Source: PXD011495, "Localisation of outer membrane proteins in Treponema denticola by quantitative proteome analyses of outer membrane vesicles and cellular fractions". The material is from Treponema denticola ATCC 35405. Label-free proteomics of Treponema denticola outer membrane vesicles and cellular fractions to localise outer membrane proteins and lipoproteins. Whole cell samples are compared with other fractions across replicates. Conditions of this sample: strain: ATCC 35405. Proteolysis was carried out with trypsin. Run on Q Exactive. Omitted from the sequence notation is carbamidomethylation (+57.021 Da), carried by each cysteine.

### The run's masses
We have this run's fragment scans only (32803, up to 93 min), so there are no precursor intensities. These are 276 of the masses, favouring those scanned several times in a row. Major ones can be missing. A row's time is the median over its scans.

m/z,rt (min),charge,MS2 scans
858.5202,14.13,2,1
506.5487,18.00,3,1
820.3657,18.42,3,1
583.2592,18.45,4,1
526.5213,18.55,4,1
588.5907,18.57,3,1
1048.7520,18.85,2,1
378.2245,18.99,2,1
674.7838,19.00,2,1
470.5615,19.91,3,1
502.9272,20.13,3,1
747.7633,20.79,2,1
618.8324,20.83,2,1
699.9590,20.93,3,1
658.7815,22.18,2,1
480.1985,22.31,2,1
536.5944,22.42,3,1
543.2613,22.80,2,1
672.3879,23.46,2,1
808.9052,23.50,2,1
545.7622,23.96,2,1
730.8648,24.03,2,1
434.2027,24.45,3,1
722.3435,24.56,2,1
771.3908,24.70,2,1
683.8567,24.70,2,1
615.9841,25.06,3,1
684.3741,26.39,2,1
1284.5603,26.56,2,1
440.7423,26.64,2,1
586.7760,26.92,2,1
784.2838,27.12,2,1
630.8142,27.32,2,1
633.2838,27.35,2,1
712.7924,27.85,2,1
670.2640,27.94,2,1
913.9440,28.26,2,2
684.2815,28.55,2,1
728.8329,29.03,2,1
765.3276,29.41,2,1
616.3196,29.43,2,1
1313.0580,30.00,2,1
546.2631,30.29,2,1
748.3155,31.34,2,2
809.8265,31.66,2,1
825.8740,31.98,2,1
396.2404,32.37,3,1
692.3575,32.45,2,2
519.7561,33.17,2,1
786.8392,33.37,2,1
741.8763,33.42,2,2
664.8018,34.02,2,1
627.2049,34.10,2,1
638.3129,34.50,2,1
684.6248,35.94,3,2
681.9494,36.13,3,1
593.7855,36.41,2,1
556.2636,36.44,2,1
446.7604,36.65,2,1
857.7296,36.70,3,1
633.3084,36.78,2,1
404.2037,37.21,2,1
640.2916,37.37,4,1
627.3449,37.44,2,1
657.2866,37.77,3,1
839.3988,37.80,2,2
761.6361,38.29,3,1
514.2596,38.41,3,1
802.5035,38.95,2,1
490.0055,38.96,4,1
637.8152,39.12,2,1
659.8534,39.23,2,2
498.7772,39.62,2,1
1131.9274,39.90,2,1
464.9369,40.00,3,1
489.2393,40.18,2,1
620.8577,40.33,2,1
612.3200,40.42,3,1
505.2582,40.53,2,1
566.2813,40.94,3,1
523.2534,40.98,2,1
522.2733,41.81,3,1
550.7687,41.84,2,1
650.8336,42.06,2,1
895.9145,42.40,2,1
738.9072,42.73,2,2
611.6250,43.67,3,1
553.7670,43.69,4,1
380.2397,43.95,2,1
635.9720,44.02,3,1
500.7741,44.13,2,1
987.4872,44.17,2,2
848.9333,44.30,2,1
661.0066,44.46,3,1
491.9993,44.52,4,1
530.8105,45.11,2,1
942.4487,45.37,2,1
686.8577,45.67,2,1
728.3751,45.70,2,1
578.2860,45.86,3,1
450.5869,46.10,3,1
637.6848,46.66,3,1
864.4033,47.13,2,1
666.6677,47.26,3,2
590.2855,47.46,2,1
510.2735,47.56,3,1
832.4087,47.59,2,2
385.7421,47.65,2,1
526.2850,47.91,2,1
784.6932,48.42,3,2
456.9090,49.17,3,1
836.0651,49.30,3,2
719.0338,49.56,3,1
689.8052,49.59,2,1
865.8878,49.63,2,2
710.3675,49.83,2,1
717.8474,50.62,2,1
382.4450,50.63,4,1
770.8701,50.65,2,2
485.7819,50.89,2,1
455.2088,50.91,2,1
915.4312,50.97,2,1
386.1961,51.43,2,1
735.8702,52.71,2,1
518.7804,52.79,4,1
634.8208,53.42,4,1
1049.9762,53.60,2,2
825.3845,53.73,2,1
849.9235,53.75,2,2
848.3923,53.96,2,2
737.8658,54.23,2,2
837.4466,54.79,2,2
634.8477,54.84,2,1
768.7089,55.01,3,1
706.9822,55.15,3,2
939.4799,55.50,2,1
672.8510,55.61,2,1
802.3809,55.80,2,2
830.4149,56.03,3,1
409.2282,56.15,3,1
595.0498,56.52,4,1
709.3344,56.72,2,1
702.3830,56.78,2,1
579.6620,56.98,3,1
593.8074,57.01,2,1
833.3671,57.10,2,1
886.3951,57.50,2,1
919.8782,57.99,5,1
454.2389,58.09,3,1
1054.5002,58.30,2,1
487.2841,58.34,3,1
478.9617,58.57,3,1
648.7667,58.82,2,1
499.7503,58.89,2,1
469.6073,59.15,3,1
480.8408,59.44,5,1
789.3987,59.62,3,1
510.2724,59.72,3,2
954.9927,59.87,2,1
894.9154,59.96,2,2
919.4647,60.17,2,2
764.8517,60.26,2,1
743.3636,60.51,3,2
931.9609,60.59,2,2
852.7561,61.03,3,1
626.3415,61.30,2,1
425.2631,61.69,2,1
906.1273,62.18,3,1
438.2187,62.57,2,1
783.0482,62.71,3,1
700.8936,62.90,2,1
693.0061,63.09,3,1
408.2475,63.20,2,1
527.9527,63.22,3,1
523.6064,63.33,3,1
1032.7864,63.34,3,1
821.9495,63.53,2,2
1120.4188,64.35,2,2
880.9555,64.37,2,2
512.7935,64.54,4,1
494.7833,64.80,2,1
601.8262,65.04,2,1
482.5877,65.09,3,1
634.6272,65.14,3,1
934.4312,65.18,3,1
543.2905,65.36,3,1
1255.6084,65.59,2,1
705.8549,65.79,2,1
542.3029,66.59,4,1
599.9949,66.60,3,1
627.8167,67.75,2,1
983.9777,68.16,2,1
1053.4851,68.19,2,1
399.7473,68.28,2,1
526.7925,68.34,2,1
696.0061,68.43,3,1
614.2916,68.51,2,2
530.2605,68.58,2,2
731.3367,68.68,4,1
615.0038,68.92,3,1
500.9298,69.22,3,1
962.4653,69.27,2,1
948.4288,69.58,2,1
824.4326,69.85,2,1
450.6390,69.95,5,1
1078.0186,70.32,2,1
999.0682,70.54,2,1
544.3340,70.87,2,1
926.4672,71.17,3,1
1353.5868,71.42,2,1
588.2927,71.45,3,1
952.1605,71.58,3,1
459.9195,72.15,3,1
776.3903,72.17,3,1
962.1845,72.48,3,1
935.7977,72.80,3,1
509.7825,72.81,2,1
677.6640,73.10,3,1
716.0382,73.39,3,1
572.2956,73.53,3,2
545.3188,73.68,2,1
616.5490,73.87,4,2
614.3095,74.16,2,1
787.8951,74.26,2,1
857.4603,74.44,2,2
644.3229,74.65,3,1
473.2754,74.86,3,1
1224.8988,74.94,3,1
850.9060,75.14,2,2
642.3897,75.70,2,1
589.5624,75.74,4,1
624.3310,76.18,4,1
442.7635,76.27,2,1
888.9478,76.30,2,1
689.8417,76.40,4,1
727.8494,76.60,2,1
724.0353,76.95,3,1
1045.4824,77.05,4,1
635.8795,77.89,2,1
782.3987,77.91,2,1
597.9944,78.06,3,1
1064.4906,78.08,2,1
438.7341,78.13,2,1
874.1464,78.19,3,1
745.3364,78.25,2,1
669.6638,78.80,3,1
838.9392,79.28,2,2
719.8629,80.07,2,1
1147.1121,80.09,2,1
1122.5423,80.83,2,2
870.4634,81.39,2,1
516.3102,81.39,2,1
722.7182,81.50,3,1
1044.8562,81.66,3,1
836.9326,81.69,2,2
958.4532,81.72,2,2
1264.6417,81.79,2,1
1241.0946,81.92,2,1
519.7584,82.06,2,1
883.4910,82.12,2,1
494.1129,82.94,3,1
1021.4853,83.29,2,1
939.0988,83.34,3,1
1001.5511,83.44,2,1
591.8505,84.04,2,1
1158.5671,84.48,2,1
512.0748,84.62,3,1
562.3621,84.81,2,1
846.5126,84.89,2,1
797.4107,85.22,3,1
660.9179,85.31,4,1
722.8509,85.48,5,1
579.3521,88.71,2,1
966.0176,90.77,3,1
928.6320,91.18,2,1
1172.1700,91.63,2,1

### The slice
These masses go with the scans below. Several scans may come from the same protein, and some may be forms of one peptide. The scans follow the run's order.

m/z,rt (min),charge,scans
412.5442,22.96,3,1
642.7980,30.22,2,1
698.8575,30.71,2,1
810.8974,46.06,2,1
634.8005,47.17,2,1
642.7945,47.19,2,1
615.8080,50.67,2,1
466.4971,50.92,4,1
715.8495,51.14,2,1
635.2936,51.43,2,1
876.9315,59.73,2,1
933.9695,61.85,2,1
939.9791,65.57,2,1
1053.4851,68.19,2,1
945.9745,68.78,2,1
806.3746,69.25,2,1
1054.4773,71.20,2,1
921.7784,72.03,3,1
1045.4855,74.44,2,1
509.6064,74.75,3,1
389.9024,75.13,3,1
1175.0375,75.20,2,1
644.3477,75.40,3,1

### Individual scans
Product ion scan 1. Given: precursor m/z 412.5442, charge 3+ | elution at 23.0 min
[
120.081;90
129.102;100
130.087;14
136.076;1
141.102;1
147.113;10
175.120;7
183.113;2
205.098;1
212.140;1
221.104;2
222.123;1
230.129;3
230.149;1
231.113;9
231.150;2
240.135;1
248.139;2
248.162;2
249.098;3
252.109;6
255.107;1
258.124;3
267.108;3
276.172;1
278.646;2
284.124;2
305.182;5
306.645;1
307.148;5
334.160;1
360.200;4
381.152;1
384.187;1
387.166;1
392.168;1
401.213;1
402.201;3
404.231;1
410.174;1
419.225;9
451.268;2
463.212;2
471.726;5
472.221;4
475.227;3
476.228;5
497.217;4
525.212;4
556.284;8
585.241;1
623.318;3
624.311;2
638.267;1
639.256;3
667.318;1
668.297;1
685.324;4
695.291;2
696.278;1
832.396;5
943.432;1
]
Rank 1: FKQFEHNGTK, probability 99%
Matched peaks: 147.11 y1, 248.16 y2, 305.18 y3, 419.23 y4, 556.28 y5, 278.65 y5(2+), 685.32 y6, 832.40 y7, 276.17 b2, 404.23 b3, 129.10 y1-H2O, 130.09 y1-NH3, 230.15 y2-H2O, 401.21 y4-H2O, 402.20 y4-NH3, 667.32 y6-H2O, 668.30 y6-NH3, 334.16 y6-H2O(2+), 943.43 y8-NH3, 471.73 y8-H2O(2+), 472.22 y8-NH3(2+), 249.10 int. EH-H2O, 252.11 int. HN, 267.11 int. EH, 381.15 int. EHN, 120.08 immonium F

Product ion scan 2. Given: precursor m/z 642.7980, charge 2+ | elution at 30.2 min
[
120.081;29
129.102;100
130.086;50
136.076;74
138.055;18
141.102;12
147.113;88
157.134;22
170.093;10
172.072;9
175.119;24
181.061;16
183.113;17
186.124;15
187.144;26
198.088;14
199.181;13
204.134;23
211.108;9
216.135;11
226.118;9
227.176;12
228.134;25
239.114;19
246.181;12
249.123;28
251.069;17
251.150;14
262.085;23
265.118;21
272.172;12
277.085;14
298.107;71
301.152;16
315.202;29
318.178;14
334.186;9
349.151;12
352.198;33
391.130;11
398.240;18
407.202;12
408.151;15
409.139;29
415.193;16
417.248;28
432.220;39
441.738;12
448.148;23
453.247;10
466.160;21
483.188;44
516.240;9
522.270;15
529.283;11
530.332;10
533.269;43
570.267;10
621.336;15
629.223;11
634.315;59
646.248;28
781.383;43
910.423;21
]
Rank 1: INM[Oxidation]EFTTGGNGK, probability 99%
Matched peaks: 147.11 y1, 204.13 y2, 318.18 y3, 432.22 y5, 533.27 y6, 634.32 y7, 781.38 y8, 910.42 y9, 228.13 b2, 129.10 y1-H2O, 130.09 y1-NH3, 186.12 y2-H2O, 301.15 y3-NH3, 415.19 y5-NH3, 516.24 y6-NH3, 211.11 b2-NH3, 391.13 int. NM[Oxidation]E, 120.08 immonium F

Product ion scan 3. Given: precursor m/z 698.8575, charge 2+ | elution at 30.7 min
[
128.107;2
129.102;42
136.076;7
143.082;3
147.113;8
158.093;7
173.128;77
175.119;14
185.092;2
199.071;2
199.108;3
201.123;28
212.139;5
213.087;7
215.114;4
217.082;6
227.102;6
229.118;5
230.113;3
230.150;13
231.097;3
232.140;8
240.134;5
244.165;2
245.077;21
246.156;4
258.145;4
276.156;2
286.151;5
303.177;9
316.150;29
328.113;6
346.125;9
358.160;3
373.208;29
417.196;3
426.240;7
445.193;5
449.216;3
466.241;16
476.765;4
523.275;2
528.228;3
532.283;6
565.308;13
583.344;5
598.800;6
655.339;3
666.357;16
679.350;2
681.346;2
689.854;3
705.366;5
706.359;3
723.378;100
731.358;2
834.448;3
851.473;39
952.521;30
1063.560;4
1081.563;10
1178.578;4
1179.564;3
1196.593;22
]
Rank 1: SLDETKGTVYAGR, probability 99%
Matched peaks: 175.12 y1, 232.14 y2, 303.18 y3, 466.24 y4, 565.31 y5, 666.36 y6, 723.38 y7, 851.47 y8, 426.24 y8(2+), 952.52 y9, 476.77 y9(2+), 1081.56 y10, 1196.59 y11, 598.80 y11(2+), 655.34 y12(2+), 201.12 b2, 316.15 b3, 445.19 b4, 731.36 b7, 158.09 y1-NH3, 215.11 y2-NH3, 286.15 y3-NH3, 449.22 y4-NH3, 705.37 y7-H2O, 834.45 y8-NH3, 1063.56 y10-H2O, 532.28 y10-H2O(2+), 1178.58 y11-H2O, 1179.56 y11-NH3, 528.23 b5-H2O, 173.13 a2, 417.20 a4, 689.85 p-H2O(2+), 212.14 int. TK-H2O, 213.09 int. ET-H2O, 217.08 int. DE-CO, 229.12 int. LD, 230.15 int. TK, 231.10 int. ET, 240.13 int. GTV-H2O, 245.08 int. DE, 258.15 int. GTV, 328.11 int. DET-H2O, 346.13 int. DET, 358.16 int. LDE, 136.08 immonium Y

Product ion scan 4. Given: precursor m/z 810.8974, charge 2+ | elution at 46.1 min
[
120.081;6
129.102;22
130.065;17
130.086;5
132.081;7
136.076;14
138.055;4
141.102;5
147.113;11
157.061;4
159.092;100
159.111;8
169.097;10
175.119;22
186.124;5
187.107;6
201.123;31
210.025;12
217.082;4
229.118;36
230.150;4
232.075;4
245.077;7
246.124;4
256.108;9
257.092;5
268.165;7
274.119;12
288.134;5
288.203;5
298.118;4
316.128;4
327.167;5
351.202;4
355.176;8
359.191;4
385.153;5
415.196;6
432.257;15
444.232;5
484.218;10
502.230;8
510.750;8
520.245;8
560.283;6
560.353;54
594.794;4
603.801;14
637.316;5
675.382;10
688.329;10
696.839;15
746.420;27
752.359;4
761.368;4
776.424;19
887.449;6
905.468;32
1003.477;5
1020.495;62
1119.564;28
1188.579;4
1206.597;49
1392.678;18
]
Rank 1: VEWSVDETDKGSIR, probability 99%
Matched peaks: 175.12 y1, 288.20 y2, 432.26 y4, 560.35 y5, 675.38 y6, 776.42 y7, 905.47 y8, 1020.50 y9, 510.75 y9(2+), 1119.56 y10, 560.28 y10(2+), 1206.60 y11, 603.80 y11(2+), 1392.68 y12, 696.84 y12(2+), 761.37 y13(2+), 229.12 b2, 415.20 b3, 502.23 b4, 444.23 y8-H2O(2+), 1003.48 y9-NH3, 1188.58 y11-H2O, 594.79 y11-H2O(2+), 688.33 y12-NH3(2+), 752.36 y13-H2O(2+), 484.22 b4-H2O, 201.12 a2, 169.10 int. SV-H2O, 186.12 int. KG, 187.11 int. SV, 217.08 int. TD, 245.08 int. DE, 246.12 int. WS-CO, 256.11 int. WS-H2O, 274.12 int. WS, 288.13 int. EW-CO, 298.12 int. EW-H2O, 316.13 int. EW, 159.09 immonium W

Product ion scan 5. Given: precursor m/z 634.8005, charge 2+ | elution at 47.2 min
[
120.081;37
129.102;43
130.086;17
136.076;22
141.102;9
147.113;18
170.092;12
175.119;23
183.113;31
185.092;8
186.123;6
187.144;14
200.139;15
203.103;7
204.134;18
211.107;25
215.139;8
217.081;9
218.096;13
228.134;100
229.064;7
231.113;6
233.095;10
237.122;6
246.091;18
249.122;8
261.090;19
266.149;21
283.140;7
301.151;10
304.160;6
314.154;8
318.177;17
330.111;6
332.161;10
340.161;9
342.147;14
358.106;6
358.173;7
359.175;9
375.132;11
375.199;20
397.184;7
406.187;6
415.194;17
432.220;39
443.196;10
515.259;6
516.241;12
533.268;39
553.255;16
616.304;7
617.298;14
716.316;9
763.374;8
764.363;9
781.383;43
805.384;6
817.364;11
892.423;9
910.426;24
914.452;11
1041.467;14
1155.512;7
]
Compared with scan 2, this peptide measures about 15.99 Da lighter. Recurring here: that scan's b2, y1, y2, y3, y5, y6, y8 and y9.
Rank 1: INMEFTTGGNGK, probability 99%
Matched peaks: 147.11 y1, 204.13 y2, 318.18 y3, 375.20 y4, 432.22 y5, 533.27 y6, 781.38 y8, 910.43 y9, 1041.47 y10, 1155.51 y11, 228.13 b2, 359.18 b3, 129.10 y1-H2O, 130.09 y1-NH3, 186.12 y2-H2O, 301.15 y3-NH3, 358.17 y4-NH3, 415.19 y5-NH3, 515.26 y6-H2O, 516.24 y6-NH3, 616.30 y7-H2O, 763.37 y8-H2O, 764.36 y8-NH3, 892.42 y9-H2O, 211.11 b2-NH3, 342.15 b3-NH3, 200.14 a2, 185.09 int. TT-H2O, 203.10 int. TT, 218.10 int. NM-CO, 231.11 int. FT-H2O, 233.10 int. ME-CO, 246.09 int. NM, 249.12 int. FT, 261.09 int. ME, 375.13 int. NME, 120.08 immonium F

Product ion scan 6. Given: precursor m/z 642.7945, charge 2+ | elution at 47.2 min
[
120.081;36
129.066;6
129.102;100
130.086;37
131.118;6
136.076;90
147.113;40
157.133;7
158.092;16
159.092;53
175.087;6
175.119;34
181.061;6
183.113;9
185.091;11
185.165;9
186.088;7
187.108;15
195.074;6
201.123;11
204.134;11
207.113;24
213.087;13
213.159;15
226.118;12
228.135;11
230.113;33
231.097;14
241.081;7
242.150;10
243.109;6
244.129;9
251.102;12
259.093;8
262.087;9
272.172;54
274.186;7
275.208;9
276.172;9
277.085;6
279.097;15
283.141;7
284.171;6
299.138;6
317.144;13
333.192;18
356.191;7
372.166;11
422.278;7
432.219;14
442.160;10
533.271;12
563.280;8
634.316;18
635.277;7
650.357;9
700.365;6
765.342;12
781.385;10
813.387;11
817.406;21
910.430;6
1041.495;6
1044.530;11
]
The same precursor as scan 2, but 17 min later. Shared peaks include that scan's b2, y1, y2, y5, y6, y7, y8 and y9.
Rank 1: INM[Oxidation]EFTTGGNGK, probability 90%
Matched peaks: 147.11 y1, 204.13 y2, 432.22 y5, 533.27 y6, 634.32 y7, 781.39 y8, 910.43 y9, 228.14 b2, 129.10 y1-H2O, 130.09 y1-NH3, 187.11 y2-NH3, 317.14 int. TTGG, 120.08 immonium F

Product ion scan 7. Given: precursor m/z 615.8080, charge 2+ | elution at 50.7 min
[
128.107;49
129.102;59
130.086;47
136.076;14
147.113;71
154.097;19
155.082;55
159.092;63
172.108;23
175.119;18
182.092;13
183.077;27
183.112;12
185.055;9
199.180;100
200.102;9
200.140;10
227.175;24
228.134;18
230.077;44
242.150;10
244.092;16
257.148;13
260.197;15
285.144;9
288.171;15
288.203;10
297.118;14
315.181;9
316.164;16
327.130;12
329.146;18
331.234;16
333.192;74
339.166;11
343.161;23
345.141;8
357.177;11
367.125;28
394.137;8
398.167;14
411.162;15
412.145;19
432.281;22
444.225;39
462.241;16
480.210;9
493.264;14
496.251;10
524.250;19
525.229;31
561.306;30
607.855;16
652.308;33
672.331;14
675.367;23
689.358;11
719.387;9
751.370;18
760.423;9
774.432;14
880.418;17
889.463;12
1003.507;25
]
Rank 1: QADNLQVEWK, probability 99%
Matched peaks: 147.11 y1, 333.19 y2, 462.24 y3, 561.31 y4, 689.36 y5, 200.10 b2, 129.10 y1-H2O, 130.09 y1-NH3, 315.18 y2-H2O, 316.16 y2-NH3, 444.23 y3-H2O, 672.33 y5-NH3, 182.09 b2-H2O, 183.08 b2-NH3, 297.12 b3-H2O, 411.16 b4-H2O, 412.15 b4-NH3, 524.25 b5-H2O, 525.23 b5-NH3, 652.31 b6-H2O, 751.37 b7-H2O, 880.42 b8-H2O, 172.11 a2, 200.14 int. NL-CO, 228.13 int. NL, 230.08 int. DN, 242.15 int. LQ, 339.17 int. QVE-H2O, 343.16 int. DNL, 357.18 int. QVE, 159.09 immonium W

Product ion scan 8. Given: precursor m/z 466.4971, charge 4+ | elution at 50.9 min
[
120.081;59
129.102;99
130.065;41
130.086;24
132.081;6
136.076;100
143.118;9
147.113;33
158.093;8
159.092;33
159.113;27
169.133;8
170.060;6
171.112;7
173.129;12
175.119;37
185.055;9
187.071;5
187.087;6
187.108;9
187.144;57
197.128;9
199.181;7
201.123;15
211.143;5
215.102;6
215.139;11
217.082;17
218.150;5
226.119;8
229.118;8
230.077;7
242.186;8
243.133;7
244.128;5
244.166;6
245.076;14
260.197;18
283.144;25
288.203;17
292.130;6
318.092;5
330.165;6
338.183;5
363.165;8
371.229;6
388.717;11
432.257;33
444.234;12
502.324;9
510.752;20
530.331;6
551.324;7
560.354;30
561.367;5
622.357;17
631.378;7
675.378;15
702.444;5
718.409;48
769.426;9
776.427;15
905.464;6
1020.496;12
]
Rank 1: IKVEWSVDETDKGSIR isolated at M+1, probability 99%
Matched peaks: 175.12 y1, 288.20 y2, 432.26 y4, 560.35 y5, 675.38 y6, 776.43 y7, 388.72 y7(2+), 905.46 y8, 1020.50 y9, 510.75 y9(2+), 242.19 b2, 158.09 y1-NH3, 444.23 y8-H2O(2+), 159.09 immonium W

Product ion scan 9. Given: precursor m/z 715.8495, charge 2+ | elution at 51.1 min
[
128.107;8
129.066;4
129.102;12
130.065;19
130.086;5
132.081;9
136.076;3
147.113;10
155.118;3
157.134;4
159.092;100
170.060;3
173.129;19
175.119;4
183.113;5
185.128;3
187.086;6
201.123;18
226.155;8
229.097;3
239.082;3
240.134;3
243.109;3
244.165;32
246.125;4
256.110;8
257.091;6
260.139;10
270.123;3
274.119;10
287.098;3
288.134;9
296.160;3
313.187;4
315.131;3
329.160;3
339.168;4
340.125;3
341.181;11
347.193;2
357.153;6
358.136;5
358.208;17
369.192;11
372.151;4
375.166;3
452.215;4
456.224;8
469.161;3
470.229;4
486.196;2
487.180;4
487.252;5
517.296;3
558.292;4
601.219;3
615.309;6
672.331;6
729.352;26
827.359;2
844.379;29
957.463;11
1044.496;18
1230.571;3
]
Rank 1: VTWSIDGGGAENPK, probability 99%
Matched peaks: 147.11 y1, 244.17 y2, 358.21 y3, 487.25 y4, 558.29 y5, 615.31 y6, 672.33 y7, 729.35 y8, 844.38 y9, 957.46 y10, 1044.50 y11, 1230.57 y12, 201.12 b2, 129.10 y1-H2O, 130.09 y1-NH3, 226.16 y2-H2O, 341.18 y3-NH3, 470.23 y4-NH3, 827.36 y9-NH3, 183.11 b2-H2O, 369.19 b3-H2O, 456.22 b4-H2O, 173.13 a2, 129.07 int. GA, 243.11 int. GGGA, 246.13 int. WS-CO, 256.11 int. WS-H2O, 260.14 int. TW-CO, 270.12 int. TW-H2O, 274.12 int. WS, 287.10 int. DGGG, 288.13 int. TW, 315.13 int. AEN, 357.15 int. TWS-H2O, 372.15 int. GAEN, 375.17 int. TWS, 159.09 immonium W

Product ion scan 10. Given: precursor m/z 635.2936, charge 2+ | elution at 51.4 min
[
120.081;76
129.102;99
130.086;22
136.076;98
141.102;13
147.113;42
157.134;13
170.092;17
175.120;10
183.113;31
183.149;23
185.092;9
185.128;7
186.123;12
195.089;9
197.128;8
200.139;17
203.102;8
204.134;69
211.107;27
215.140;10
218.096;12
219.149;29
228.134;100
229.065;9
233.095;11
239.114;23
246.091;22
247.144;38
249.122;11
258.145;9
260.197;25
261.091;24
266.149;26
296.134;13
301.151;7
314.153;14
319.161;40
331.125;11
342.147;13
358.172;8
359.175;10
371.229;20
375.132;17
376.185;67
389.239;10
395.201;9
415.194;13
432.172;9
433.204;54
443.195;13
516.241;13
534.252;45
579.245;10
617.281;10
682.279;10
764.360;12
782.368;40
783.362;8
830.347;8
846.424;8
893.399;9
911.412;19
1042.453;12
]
Compared with scan 5, the neutral mass is about 0.99 Da heavier. Recurring here: scan 5's b2, b3, y1 and y2. Moved by the same mass: scan 5's y3 to 319.16, y4 to 376.19, y5 to 433.20, y6 to 534.25, y8 to 782.37.
Rank 1: INMEFTTGGN[Deamidated]GK, probability 98%
Matched peaks: 147.11 y1, 204.13 y2, 319.16 y3, 376.19 y4, 433.20 y5, 534.25 y6, 782.37 y8, 911.41 y9, 1042.45 y10, 228.13 b2, 359.18 b3, 129.10 y1-H2O, 130.09 y1-NH3, 186.12 y2-H2O, 301.15 y3-H2O, 358.17 y4-H2O, 516.24 y6-H2O, 764.36 y8-H2O, 893.40 y9-H2O, 211.11 b2-NH3, 342.15 b3-NH3, 617.28 b5-H2O, 200.14 a2, 185.09 int. TT-H2O, 203.10 int. TT, 218.10 int. NM-CO, 233.10 int. ME-CO, 246.09 int. NM, 249.12 int. FT, 261.09 int. ME, 331.13 int. TGGN[Deamidated], 375.13 int. NME, 120.08 immonium F

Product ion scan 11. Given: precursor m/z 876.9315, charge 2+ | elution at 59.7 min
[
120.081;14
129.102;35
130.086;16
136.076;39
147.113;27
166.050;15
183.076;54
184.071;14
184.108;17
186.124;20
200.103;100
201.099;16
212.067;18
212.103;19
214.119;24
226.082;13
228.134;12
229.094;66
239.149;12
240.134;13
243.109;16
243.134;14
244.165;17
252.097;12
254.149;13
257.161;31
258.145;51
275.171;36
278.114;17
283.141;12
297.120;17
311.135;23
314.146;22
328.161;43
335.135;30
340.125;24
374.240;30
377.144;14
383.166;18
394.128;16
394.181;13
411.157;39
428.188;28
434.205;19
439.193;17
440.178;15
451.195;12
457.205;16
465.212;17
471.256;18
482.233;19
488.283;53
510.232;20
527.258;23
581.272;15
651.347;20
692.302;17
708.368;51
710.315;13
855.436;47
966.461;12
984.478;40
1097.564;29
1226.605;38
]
Rank 1: AQNNVEIEFGYNVQK, probability 99%
Matched peaks: 147.11 y1, 275.17 y2, 374.24 y3, 488.28 y4, 651.35 y5, 708.37 y6, 855.44 y7, 984.48 y8, 1097.56 y9, 1226.61 y10, 200.10 b2, 314.15 b3, 428.19 b4, 527.26 b5, 129.10 y1-H2O, 130.09 y1-NH3, 257.16 y2-H2O, 258.15 y2-NH3, 471.26 y4-NH3, 966.46 y8-H2O, 183.08 b2-NH3, 297.12 b3-NH3, 510.23 b5-NH3, 186.12 int. NV-CO, 201.10 int. NN-CO, 214.12 int. NV, 228.13 int. VQ, 229.09 int. NN, 243.11 int. QN, 243.13 int. EI, 278.11 int. YN, 328.16 int. NNV, 335.14 int. GYN, 434.21 int. GYNV, 457.21 int. NNVE, 120.08 immonium F, 136.08 immonium Y

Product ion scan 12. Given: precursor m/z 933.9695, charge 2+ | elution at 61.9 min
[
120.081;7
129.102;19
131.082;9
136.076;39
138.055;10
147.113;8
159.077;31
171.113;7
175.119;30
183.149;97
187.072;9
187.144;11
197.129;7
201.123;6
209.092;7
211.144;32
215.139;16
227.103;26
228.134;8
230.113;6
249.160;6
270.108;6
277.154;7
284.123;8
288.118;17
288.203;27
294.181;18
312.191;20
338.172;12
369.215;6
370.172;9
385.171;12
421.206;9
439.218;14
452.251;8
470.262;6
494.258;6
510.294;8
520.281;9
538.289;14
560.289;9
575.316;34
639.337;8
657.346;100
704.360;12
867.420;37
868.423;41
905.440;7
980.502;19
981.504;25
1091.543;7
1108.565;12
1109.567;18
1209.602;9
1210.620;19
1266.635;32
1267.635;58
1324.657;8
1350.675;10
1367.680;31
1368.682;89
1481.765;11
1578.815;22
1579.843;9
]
Rank 1: TGEPITGTQIYEGTELR isolated at M+2, probability 99%
Matched peaks: 175.12 y1, 288.20 y2, 575.32 y5, 704.36 y6, 867.42 y7, 980.50 y8, 1108.57 y9, 1209.60 y10, 1266.64 y11, 1367.68 y12, 159.08 b2, 288.12 b3, 385.17 b4, 1091.54 y9-NH3, 270.11 b3-H2O, 131.08 a2, 284.12 int. GEP, 294.18 int. PIT-H2O, 312.19 int. PIT, 369.22 int. PITG, 470.26 int. PITGT, 136.08 immonium Y, 868.42 y7 iso1, 981.50 y8 iso1, 1109.57 y9 iso1, 1267.64 y11 iso1, 1368.68 y12 iso1

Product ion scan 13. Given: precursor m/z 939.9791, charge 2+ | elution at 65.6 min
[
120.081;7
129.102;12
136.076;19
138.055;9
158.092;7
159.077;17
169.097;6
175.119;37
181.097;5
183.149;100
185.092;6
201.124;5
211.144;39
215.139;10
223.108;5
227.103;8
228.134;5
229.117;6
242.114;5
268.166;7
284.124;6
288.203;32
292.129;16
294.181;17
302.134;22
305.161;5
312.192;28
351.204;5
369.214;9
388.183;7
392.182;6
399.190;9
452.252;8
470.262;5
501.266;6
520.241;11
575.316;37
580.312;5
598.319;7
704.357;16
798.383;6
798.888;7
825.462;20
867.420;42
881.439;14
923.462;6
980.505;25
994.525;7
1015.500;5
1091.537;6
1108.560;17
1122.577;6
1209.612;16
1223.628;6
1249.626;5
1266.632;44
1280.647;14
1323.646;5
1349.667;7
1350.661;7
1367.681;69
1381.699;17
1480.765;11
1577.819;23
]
Rank 1: TGE[Methyl]PITGTQIYEGTELR, probability 90%
Matched peaks: 175.12 y1, 288.20 y2, 575.32 y5, 704.36 y6, 867.42 y7, 980.51 y8, 1108.56 y9, 1209.61 y10, 1266.63 y11, 1367.68 y12, 1480.77 y13, 1577.82 y14, 159.08 b2, 302.13 b3, 399.19 b4, 158.09 y1-NH3, 501.27 y4-NH3, 1091.54 y9-NH3, 1349.67 y12-H2O, 1350.66 y12-NH3, 284.12 b3-H2O, 881.44 b9-H2O, 994.53 b10-H2O, 183.15 int. PI-CO, 211.14 int. PI, 215.14 int. IT, 294.18 int. PIT-H2O, 312.19 int. PIT, 369.21 int. PITG, 388.18 int. TGTQ, 470.26 int. PITGT, 598.32 int. PITGTQ, 136.08 immonium Y

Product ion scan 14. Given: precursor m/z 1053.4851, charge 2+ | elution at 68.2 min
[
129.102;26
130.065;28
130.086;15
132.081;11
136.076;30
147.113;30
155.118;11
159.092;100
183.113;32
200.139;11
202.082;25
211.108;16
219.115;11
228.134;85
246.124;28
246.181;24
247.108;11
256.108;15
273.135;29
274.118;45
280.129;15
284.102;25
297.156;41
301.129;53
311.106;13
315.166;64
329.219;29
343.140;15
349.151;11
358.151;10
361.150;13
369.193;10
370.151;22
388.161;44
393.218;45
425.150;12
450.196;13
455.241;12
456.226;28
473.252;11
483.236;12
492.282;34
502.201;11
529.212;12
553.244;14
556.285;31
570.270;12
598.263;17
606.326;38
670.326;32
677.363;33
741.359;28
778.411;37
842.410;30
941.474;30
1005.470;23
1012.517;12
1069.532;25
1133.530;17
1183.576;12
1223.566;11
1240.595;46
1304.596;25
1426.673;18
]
Rank 1: INSWNWGNGAYTANYM[Oxidation]VK isolated at M+1, probability 99%
Matched peaks: 147.11 y1, 246.18 y2, 393.22 y3, 556.29 y4, 670.33 y5, 741.36 y6, 842.41 y7, 1005.47 y8, 1133.53 y10, 1304.60 y12, 228.13 b2, 315.17 b3, 129.10 y1-H2O, 130.09 y1-NH3, 329.22 y3-CH4SO, 492.28 y4-CH4SO, 606.33 y5-CH4SO, 677.36 y6-CH4SO, 778.41 y7-CH4SO, 941.47 y8-CH4SO, 1012.52 y9-CH4SO, 1069.53 y10-CH4SO, 1183.58 y11-CH4SO, 1240.60 y12-CH4SO, 1426.67 y13-CH4SO, 211.11 b2-NH3, 297.16 b3-H2O, 483.24 b4-H2O, 598.26 b5-NH3, 200.14 a2, 202.08 int. NS, 246.12 int. SW-CO, 256.11 int. SW-H2O, 273.14 int. WN-CO, 274.12 int. SW, 301.13 int. WN, 311.11 int. YM[Oxidation], 349.15 int. ANY, 358.15 int. NWG, 370.15 int. NSW-H2O, 388.16 int. NSW, 425.15 int. NYM[Oxidation], 450.20 int. YTAN, 502.20 int. NSWN, 136.08 immonium Y, 159.09 immonium W

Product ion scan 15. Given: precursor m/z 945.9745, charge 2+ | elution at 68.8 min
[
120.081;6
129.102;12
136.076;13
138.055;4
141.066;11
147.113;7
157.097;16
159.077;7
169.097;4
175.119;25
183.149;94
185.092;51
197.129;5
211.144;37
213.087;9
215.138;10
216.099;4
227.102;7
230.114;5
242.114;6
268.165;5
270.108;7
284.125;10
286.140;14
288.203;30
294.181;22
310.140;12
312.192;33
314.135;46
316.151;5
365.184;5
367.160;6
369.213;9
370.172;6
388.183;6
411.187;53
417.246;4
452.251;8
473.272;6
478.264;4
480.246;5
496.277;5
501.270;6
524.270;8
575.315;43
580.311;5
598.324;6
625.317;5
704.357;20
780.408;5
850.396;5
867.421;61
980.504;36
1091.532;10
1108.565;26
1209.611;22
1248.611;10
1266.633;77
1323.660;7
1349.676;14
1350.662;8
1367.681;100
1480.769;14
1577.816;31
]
Relative to scan 13, the neutral mass is about 11.99 Da heavier. The peaks in common include that scan's y7, y8, y9, y10, y11, y12, y13 and y14. Shifted by that mass: scan 13's b4 to 411.19.
Rank 1: [Delta:H(2)C(2)]-TGEPITGTQIYEGTELR, probability 85% / something else, probability 15%
Matched peaks: 175.12 y1, 288.20 y2, 417.25 y3, 575.32 y5, 704.36 y6, 867.42 y7, 980.50 y8, 1108.57 y9, 1209.61 y10, 1266.63 y11, 1367.68 y12, 1480.77 y13, 1577.82 y14, 185.09 b2, 314.14 b3, 411.19 b4, 524.27 b5, 625.32 b6, 501.27 y4-NH3, 850.40 y7-NH3, 1091.53 y9-NH3, 1248.61 y11-H2O, 1349.68 y12-H2O, 1350.66 y12-NH3, 780.41 y14-H2O(2+), 157.10 a2, 286.14 a3, 496.28 a5, 141.07 int. TG-H2O, 159.08 int. TG, 183.15 int. PI-CO, 197.13 int. IT-H2O, 211.14 int. PI, 215.14 int. IT, 227.10 int. EP, 230.11 int. TQ, 284.13 int. GEP, 294.18 int. PIT-H2O, 312.19 int. PIT, 369.21 int. PITG, 388.18 int. TGTQ, 136.08 immonium Y

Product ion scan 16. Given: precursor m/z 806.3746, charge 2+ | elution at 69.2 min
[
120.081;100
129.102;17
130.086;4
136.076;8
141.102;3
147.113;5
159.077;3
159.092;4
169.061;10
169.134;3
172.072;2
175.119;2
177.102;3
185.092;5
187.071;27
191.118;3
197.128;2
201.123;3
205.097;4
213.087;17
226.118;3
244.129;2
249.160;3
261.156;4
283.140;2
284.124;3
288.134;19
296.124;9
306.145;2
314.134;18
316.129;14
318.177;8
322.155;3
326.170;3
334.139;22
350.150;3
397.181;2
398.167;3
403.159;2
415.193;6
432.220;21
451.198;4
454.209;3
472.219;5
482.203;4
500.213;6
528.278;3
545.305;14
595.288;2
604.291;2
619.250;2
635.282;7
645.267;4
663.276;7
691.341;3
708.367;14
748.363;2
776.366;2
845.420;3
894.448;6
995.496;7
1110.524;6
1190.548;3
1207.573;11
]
Rank 1: EGFAPDTWYINGNK, probability 99%
Matched peaks: 147.11 y1, 261.16 y2, 318.18 y3, 432.22 y4, 545.31 y5, 708.37 y6, 894.45 y7, 995.50 y8, 1110.52 y9, 1207.57 y10, 604.29 y10(2+), 187.07 b2, 334.14 b3, 129.10 y1-H2O, 130.09 y1-NH3, 244.13 y2-NH3, 415.19 y4-NH3, 528.28 y5-NH3, 691.34 y6-NH3, 1190.55 y10-NH3, 595.29 y10-H2O(2+), 169.06 b2-H2O, 316.13 b3-H2O, 159.08 a2, 306.15 a3, 172.07 int. NG, 177.10 int. GF-CO, 185.09 int. PD-CO, 205.10 int. GF, 213.09 int. PD, 284.12 int. APD, 288.13 int. TW, 296.12 int. PDT-H2O, 314.13 int. PDT, 322.16 int. WY-CO, 350.15 int. WY, 403.16 int. DTW, 451.20 int. TWY, 500.21 int. PDTW, 663.28 int. PDTWY, 776.37 int. PDTWYI, 120.08 immonium F, 136.08 immonium Y, 159.09 immonium W

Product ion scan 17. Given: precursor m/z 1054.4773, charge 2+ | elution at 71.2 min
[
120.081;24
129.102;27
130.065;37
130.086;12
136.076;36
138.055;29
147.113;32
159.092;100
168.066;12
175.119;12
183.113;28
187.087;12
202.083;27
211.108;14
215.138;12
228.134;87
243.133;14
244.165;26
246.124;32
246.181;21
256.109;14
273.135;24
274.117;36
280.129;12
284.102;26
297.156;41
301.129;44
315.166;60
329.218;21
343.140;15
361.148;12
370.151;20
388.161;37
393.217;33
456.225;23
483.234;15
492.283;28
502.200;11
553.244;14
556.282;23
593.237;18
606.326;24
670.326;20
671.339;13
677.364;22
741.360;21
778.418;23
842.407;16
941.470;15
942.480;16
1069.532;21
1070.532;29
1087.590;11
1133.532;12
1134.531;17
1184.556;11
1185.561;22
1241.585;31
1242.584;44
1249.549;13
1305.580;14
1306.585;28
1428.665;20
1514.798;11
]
Rank 1: INSWNWGN[Deamidated]GAYTANYM[Oxidation]VK isolated at M+2, probability 90%
Matched peaks: 147.11 y1, 246.18 y2, 393.22 y3, 556.28 y4, 670.33 y5, 741.36 y6, 842.41 y7, 1133.53 y10, 1305.58 y12, 228.13 b2, 315.17 b3, 129.10 y1-H2O, 130.09 y1-NH3, 329.22 y3-CH4SO, 492.28 y4-CH4SO, 606.33 y5-CH4SO, 677.36 y6-CH4SO, 941.47 y8-CH4SO, 1069.53 y10-CH4SO, 1184.56 y11-CH4SO, 1241.59 y12-CH4SO, 211.11 b2-NH3, 297.16 b3-H2O, 483.23 b4-H2O, 370.15 int. NSW-H2O, 388.16 int. NSW, 136.08 immonium Y, 159.09 immonium W, 942.48 y8-CH4SO iso1, 1070.53 y10-CH4SO iso1, 1134.53 y10 iso1, 1185.56 y11-CH4SO iso1, 1242.58 y12-CH4SO iso1, 1306.59 y12 iso1

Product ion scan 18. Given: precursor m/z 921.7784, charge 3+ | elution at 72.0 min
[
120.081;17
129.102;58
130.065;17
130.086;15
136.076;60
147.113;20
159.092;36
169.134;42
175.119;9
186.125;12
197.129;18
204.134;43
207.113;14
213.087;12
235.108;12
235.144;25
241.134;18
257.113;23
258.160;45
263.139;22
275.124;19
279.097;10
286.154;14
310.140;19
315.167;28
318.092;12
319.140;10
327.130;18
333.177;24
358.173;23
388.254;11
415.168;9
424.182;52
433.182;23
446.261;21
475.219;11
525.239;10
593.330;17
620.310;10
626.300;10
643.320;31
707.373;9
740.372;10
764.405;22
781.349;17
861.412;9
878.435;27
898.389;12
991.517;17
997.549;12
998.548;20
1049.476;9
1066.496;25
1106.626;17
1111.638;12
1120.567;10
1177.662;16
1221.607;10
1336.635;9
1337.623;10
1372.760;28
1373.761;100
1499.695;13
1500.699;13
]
Rank 1: WVKNDPPDNPVYDTELNGNFLEGK isolated at M+2, probability 99%
Matched peaks: 147.11 y1, 204.13 y2, 333.18 y3, 446.26 y4, 593.33 y5, 707.37 y6, 878.44 y8, 991.52 y9, 1120.57 y10, 1221.61 y11, 1336.64 y12, 1499.70 y13, 286.15 b2, 643.32 b5, 740.37 b6, 1066.50 b9, 129.10 y1-H2O, 130.09 y1-NH3, 186.13 y2-H2O, 315.17 y3-H2O, 861.41 y8-NH3, 1049.48 b9-NH3, 525.24 b9-NH3(2+), 258.16 a2, 169.13 int. PV-CO, 197.13 int. PV, 213.09 int. DP, 235.14 int. VY-CO, 263.14 int. VY, 279.10 int. YD, 310.14 int. DPP, 319.14 int. GNF, 327.13 int. NDP, 358.17 int. KND, 424.18 int. NDPP, 433.18 int. NGNF, 475.22 int. PVYD, 120.08 immonium F, 136.08 immonium Y, 159.09 immonium W, 1500.70 y13 iso1

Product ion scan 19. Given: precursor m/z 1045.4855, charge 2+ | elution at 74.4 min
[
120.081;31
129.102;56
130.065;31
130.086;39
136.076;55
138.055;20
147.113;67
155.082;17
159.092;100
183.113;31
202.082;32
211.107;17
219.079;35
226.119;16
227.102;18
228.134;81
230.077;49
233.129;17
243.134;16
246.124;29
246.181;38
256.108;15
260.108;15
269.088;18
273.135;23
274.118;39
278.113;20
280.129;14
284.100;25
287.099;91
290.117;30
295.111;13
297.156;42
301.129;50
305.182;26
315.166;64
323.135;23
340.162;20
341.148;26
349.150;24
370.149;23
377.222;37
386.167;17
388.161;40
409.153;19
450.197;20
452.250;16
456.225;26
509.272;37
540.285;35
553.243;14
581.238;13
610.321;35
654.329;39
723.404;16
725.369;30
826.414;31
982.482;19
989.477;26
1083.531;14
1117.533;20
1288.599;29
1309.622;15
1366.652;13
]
Rank 1: INSWNWGNGAYTANYMVK isolated at M+1, probability 99%
Matched peaks: 147.11 y1, 246.18 y2, 377.22 y3, 540.29 y4, 654.33 y5, 725.37 y6, 826.41 y7, 989.48 y8, 1117.53 y10, 1288.60 y12, 228.13 b2, 315.17 b3, 129.10 y1-H2O, 130.09 y1-NH3, 211.11 b2-NH3, 297.16 b3-H2O, 349.15 int. ANY, 370.15 int. NSW-H2O, 388.16 int. NSW, 409.15 int. NYM, 450.20 int. YTAN, 136.08 immonium Y, 159.09 immonium W

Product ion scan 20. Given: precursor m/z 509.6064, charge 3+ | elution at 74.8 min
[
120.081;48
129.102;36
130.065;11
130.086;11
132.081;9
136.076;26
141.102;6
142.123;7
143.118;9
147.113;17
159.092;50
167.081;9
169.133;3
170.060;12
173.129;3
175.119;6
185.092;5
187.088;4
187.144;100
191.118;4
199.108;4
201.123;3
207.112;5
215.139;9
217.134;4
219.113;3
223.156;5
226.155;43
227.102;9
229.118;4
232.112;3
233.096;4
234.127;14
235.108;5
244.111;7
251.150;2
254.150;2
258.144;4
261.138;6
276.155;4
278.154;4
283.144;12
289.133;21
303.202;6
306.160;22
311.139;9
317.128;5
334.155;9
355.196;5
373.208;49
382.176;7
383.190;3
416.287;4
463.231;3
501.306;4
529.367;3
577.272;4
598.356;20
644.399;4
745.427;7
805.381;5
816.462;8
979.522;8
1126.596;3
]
Rank 1: TLWFYAFPKPEK, probability 99%
Matched peaks: 147.11 y1, 276.16 y2, 373.21 y3, 501.31 y4, 598.36 y5, 745.43 y6, 816.46 y7, 979.52 y8, 1126.60 y9, 215.14 b2, 129.10 y1-H2O, 130.09 y1-NH3, 258.14 y2-H2O, 355.20 y3-H2O, 187.14 a2, 191.12 int. AF-CO, 199.11 int. PE-CO, 207.11 int. YA-CO, 219.11 int. AF, 226.16 int. PK, 227.10 int. PE, 235.11 int. YA, 283.14 int. FY-CO, 306.16 int. WF-CO, 311.14 int. FY, 334.16 int. WF, 382.18 int. FYA, 120.08 immonium F, 136.08 immonium Y, 159.09 immonium W

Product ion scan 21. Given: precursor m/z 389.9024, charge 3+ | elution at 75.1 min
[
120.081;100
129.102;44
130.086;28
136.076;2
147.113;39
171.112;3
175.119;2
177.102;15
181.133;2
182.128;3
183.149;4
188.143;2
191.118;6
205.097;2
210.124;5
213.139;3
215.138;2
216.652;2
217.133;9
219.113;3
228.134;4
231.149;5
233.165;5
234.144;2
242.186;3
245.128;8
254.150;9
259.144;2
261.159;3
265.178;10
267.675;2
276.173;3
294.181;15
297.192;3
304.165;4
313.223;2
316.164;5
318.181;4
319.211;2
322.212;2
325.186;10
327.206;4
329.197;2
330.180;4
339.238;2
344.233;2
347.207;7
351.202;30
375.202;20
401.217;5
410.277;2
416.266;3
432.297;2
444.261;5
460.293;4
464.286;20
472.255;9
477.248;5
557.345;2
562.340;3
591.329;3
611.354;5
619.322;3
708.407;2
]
Rank 1: IKAFPFLGFK, probability 99%
Matched peaks: 147.11 y1, 294.18 y2, 351.20 y3, 464.29 y4, 611.35 y5, 708.41 y6, 242.19 b2, 313.22 b3, 460.29 b4, 557.35 b5, 129.10 y1-H2O, 130.09 y1-NH3, 276.17 y2-H2O, 432.30 a4, 171.11 int. LG, 177.10 int. GF-CO, 191.12 int. AF-CO, 205.10 int. GF, 217.13 int. FP-CO, 219.11 int. AF, 233.17 int. FL-CO, 245.13 int. FP, 261.16 int. FL, 316.16 int. AFP, 318.18 int. FLG, 347.21 int. KAF, 444.26 int. KAFP, 120.08 immonium F

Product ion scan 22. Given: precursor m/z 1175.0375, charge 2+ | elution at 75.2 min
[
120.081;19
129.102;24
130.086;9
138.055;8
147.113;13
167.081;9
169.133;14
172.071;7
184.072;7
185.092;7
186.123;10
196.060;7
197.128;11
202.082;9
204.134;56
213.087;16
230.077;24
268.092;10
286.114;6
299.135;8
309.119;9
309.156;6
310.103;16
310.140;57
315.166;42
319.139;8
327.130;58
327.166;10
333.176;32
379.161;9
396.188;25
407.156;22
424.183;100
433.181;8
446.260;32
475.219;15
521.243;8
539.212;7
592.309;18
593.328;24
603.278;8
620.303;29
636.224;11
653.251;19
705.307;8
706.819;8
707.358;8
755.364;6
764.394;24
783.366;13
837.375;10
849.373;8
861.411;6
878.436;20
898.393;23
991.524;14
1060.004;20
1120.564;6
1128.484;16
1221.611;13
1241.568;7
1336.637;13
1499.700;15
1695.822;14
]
Rank 1: NDPPDNPVYDTELNGNFLEGK isolated at M+1, probability 99%
Matched peaks: 147.11 y1, 204.13 y2, 333.18 y3, 446.26 y4, 593.33 y5, 764.39 y7, 878.44 y8, 991.52 y9, 1120.56 y10, 1221.61 y11, 1336.64 y12, 1499.70 y13, 1695.82 y15, 1060.00 y19(2+), 230.08 b2, 327.13 b3, 424.18 b4, 539.21 b5, 653.25 b6, 849.37 b8, 129.10 y1-H2O, 130.09 y1-NH3, 186.12 y2-H2O, 315.17 y3-H2O, 861.41 y8-NH3, 309.12 b3-H2O, 310.10 b3-NH3, 407.16 b4-NH3, 636.22 b6-NH3, 202.08 a2, 299.14 a3, 396.19 a4, 169.13 int. PV-CO, 172.07 int. NG, 185.09 int. DP-CO, 197.13 int. PV, 213.09 int. DP, 286.11 int. NGN, 310.14 int. DPP, 319.14 int. GNF, 433.18 int. NGNF, 475.22 int. PVYD, 620.30 int. PPDNPV, 705.31 int. PVYDTE, 120.08 immonium F

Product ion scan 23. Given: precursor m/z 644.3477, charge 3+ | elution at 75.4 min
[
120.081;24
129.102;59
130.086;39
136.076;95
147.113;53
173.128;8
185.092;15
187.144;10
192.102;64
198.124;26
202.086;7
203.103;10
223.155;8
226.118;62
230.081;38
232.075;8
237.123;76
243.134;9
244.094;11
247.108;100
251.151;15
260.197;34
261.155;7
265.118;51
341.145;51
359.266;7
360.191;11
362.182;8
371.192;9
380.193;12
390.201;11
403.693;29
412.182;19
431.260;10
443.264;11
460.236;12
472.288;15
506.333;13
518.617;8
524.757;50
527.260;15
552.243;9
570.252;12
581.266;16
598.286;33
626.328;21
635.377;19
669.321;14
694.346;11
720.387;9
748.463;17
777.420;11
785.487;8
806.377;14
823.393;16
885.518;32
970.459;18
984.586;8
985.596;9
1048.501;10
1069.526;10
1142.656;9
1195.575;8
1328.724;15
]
Rank 1: YTIPQDASAVHIEFVLK, probability 99%
Matched peaks: 147.11 y1, 260.20 y2, 359.27 y3, 506.33 y4, 635.38 y5, 748.46 y6, 885.52 y7, 443.26 y7(2+), 984.59 y8, 1142.66 y10, 1328.72 y12, 777.42 y14(2+), 518.62 y14(3+), 265.12 b2, 129.10 y1-H2O, 130.09 y1-NH3, 720.39 y13-NH3(2+), 247.11 b2-H2O, 360.19 b3-H2O, 237.12 a2, 198.12 int. PQ-CO, 223.16 int. HI-CO, 226.12 int. PQ, 243.13 int. IE, 244.09 int. QD, 251.15 int. HI, 341.15 int. PQD, 362.18 int. HIE-H2O, 380.19 int. HIE, 390.20 int. IEF, 412.18 int. PQDA, 527.26 int. HIEF, 570.25 int. PQDASA, 120.08 immonium F, 136.08 immonium Y, 985.60 y8 iso1

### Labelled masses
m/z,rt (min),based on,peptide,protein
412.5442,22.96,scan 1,FKQFEHNGTK,Lipoprotein (Q73RF0)
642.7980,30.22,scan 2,INM[Oxidation]EFTTGGNGK,Lipoprotein (Q73RF0)
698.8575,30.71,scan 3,SLDETKGTVYAGR,Lipoprotein (Q73RF0)
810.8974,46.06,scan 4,VEWSVDETDKGSIR,Lipoprotein (Q73RF0)
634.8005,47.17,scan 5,INMEFTTGGNGK,Lipoprotein (Q73RF0)
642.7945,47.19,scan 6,INM[Oxidation]EFTTGGNGK,Lipoprotein (Q73RF0)
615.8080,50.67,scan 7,QADNLQVEWK,Lipoprotein (Q73RF0)
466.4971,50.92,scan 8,IKVEWSVDETDKGSIR isolated at M+1,Lipoprotein (Q73RF0)
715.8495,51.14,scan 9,VTWSIDGGGAENPK,Lipoprotein (Q73RF0)
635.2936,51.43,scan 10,INMEFTTGGN[Deamidated]GK,Lipoprotein (Q73RF0)
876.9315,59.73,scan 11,AQNNVEIEFGYNVQK,Lipoprotein (Q73RF0)
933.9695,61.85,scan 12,TGEPITGTQIYEGTELR isolated at M+2,Lipoprotein (Q73RF0)
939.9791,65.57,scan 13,TGE[Methyl]PITGTQIYEGTELR,Lipoprotein (Q73RF0)
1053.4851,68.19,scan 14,INSWNWGNGAYTANYM[Oxidation]VK isolated at M+1,Lipoprotein (Q73RF0)
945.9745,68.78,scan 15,[Delta:H(2)C(2)]-TGEPITGTQIYEGTELR,Lipoprotein (Q73RF0)
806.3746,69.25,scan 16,EGFAPDTWYINGNK,Lipoprotein (Q73RF0)
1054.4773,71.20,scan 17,INSWNWGN[Deamidated]GAYTANYM[Oxidation]VK isolated at M+2,Lipoprotein (Q73RF0)
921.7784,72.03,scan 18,WVKNDPPDNPVYDTELNGNFLEGK isolated at M+2,Lipoprotein (Q73RF0)
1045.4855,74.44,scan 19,INSWNWGNGAYTANYMVK isolated at M+1,Lipoprotein (Q73RF0)
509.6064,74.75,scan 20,TLWFYAFPKPEK,Lipoprotein (Q73RF0)
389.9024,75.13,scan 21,IKAFPFLGFK,Lipoprotein (Q73RF0)
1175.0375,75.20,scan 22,NDPPDNPVYDTELNGNFLEGK isolated at M+1,Lipoprotein (Q73RF0)
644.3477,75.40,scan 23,YTIPQDASAVHIEFVLK,Lipoprotein (Q73RF0)

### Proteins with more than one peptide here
- Scans 1, 2, 3, 4, 5, 6, 7, 8, 9, 10, 11, 12, 13, 14, 15, 16, 17, 18, 19, 20, 21, 22 and 23: 16 peptides of Lipoprotein (TDE_0139, Q73RF0). These scans cover residues 43-56, 126-152, 164-199, 210-224, 251-263, 340-355, 387-400, 437-448 and 456-510 of its 820 residues.